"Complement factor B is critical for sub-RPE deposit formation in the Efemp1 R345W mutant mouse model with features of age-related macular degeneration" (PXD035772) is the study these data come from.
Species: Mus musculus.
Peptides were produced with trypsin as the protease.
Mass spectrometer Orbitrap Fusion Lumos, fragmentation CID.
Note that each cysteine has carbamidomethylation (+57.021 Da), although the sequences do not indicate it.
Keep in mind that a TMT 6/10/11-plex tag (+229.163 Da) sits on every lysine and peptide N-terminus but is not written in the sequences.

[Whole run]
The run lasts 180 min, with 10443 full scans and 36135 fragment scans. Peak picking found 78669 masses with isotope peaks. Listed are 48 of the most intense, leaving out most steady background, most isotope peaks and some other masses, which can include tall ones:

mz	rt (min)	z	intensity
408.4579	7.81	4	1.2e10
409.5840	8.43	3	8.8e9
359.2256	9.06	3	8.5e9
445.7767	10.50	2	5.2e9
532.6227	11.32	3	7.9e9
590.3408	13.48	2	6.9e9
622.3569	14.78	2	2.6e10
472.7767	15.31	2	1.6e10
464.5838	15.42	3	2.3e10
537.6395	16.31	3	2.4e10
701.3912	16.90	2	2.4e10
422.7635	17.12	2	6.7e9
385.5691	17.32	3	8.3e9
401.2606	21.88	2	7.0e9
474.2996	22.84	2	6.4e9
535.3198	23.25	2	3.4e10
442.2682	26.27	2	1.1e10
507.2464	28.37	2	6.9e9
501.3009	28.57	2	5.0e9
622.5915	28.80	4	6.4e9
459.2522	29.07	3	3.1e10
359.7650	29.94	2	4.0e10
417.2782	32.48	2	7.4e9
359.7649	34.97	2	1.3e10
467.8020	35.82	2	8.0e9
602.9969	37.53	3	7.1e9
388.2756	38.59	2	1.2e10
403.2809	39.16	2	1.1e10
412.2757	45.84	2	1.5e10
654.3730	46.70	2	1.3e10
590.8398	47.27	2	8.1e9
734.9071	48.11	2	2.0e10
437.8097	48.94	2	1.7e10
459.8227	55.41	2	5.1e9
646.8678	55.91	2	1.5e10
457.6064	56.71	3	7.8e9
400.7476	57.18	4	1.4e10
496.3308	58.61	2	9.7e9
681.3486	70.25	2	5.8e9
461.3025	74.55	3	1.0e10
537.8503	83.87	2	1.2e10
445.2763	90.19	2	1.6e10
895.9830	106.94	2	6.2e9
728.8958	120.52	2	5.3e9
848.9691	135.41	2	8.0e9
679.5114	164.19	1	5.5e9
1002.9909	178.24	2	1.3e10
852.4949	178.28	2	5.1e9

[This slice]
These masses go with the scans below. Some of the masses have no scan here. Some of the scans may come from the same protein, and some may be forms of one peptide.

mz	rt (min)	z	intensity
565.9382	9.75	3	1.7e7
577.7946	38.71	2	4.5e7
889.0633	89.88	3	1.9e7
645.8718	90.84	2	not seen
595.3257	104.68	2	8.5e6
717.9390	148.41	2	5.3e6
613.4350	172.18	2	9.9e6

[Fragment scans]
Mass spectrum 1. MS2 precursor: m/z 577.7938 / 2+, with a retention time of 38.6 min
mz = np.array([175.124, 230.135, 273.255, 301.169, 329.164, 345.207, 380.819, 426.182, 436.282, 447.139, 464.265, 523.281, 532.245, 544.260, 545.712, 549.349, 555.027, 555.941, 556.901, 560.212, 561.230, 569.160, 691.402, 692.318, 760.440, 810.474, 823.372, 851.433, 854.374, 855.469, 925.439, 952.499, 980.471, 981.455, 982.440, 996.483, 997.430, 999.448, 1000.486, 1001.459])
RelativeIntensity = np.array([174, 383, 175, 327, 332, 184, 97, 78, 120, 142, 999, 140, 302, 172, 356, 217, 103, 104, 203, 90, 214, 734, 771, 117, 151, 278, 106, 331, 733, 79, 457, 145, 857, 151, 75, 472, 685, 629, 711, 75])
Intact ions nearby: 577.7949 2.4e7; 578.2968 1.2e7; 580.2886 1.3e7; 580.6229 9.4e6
Peak annotations: {"175.124": "y1+", "854.374": "y6+", "464.265": "b2+", "691.402": "b4+", "851.433": "b5+", "980.471": "b6+", "560.212": "y4-H2O+", "561.230": "y4-NH3+", "436.282": "a2+", "549.349": "a3+"}
Assignment: AYLNCER (99%)
Protein: Rod cGMP-specific 3',5'-cyclic phosphodiesterase subunit beta (Pde6b, P23440)

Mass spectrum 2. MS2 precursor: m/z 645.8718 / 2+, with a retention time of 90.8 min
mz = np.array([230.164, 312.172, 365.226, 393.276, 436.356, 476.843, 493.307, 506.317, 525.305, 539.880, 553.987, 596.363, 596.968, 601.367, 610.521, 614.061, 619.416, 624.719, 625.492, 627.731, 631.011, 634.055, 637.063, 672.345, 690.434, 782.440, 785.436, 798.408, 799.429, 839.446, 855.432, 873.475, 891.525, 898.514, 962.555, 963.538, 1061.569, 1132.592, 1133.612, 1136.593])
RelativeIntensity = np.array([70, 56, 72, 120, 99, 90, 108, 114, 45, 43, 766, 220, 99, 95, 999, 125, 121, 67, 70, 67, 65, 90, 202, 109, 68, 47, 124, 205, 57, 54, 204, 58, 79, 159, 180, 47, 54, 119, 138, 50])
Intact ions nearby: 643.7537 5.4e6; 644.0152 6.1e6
Peak annotations: {"672.345": "y7+", "785.436": "y8+", "898.514": "y9+", "506.317": "b2+", "619.416": "b3+", "690.434": "b4+", "891.525": "b6+", "962.555": "b7+", "312.172": "y3-NH3+", "873.475": "b6-H2O+", "365.226": "a1+"}
Assignment: YLLASNAPGR (99%)
Protein: Collagen alpha-1(VII) chain (Col7a1, Q63870)

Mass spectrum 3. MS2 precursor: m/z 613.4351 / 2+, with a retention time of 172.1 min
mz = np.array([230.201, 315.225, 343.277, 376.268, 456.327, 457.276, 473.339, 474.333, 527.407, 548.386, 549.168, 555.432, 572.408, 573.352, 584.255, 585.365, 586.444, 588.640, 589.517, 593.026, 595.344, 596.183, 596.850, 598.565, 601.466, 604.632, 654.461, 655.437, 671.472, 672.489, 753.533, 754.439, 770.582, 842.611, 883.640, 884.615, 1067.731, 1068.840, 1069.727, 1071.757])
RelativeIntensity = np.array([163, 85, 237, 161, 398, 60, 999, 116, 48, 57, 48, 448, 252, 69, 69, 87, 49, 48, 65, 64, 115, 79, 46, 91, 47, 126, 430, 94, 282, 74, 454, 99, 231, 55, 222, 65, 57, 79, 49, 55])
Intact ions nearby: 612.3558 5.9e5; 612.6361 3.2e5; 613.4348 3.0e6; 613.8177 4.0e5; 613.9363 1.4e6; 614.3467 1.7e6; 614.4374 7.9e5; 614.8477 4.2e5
Peak annotations: {"376.268": "y1+", "473.339": "y2+", "572.408": "y3+", "671.472": "y4+", "883.640": "y6+", "456.327": "b2+", "654.461": "b4+", "753.533": "b5+", "527.407": "a3+"}
Assignment: LLVVVPK (99%)
Protein: V-type proton ATPase subunit C 1 (Atp6v1c1, Q9Z1G3)

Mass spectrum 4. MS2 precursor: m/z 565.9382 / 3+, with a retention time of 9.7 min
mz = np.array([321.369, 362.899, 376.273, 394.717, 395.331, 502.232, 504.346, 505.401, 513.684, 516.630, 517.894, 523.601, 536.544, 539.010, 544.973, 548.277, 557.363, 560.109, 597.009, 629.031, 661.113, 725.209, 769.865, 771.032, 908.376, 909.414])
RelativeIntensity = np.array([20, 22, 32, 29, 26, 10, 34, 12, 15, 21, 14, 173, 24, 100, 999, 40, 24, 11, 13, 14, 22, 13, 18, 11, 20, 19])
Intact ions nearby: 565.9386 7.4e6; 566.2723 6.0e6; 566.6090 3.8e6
Peak annotations: {"376.273": "y1+", "504.346": "y2+", "394.717": "y4++", "908.376": "b5+"}
Assignment: QCM(+15.99)QDM(+15.99)HQK (90%)
Protein: Phosducin (Pdc, Q9QW08)

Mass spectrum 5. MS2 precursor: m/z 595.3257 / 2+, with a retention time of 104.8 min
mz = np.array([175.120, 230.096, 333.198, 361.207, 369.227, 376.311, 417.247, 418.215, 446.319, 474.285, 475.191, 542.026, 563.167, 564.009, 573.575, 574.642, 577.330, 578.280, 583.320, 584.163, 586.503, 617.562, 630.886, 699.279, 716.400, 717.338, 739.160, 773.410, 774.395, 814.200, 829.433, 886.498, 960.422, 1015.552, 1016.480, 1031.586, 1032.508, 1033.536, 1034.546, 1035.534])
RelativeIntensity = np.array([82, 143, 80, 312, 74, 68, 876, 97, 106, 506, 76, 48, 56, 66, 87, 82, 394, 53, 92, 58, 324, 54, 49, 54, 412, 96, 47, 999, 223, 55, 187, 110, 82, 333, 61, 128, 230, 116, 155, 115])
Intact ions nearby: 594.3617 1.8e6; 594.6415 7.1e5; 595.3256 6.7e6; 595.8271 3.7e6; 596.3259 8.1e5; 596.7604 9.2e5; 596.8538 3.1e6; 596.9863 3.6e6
Peak annotations: {"175.120": "y1+", "417.247": "y3+", "829.433": "y7+", "361.207": "b1+", "474.285": "b2+", "773.410": "b5+", "886.498": "b6+", "1015.552": "b7+"}
Assignment: MIPSDLER (95%)
Protein: Glutamate decarboxylase 2 (Gad2, P48320)

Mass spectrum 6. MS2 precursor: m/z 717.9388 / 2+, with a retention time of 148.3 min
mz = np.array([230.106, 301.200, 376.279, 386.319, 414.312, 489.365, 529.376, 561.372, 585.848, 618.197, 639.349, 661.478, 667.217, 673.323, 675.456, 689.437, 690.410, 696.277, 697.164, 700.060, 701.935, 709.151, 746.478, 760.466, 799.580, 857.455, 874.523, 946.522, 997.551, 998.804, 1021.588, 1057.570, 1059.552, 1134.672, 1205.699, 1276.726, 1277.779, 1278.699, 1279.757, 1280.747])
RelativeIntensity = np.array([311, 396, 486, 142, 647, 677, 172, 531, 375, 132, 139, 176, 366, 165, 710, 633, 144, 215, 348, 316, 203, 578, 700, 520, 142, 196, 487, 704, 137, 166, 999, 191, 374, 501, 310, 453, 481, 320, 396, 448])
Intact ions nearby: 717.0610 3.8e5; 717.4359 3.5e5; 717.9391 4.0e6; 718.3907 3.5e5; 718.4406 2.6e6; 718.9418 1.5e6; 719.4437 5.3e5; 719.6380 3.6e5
Peak annotations: {"376.279": "y1+", "489.365": "y2+", "675.456": "y4+", "746.478": "y5+", "874.523": "y6+", "1021.588": "y7+", "1134.672": "y8+", "301.200": "b1+", "561.372": "b3+", "689.437": "b4+", "760.466": "b5+", "946.522": "b7+"}
Assignment: ALFQAGELK (99%)
Protein: Annexin A5 (Anxa5, P48036)

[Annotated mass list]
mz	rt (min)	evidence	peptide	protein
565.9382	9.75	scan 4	QCM(+15.99)QDM(+15.99)HQK	Pdc
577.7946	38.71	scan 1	AYLNCER	Pde6b
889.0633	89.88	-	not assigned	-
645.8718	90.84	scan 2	YLLASNAPGR	Col7a1
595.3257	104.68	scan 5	MIPSDLER	Gad2
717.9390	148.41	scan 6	ALFQAGELK	Anxa5
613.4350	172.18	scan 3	LLVVVPK	Atp6v1c1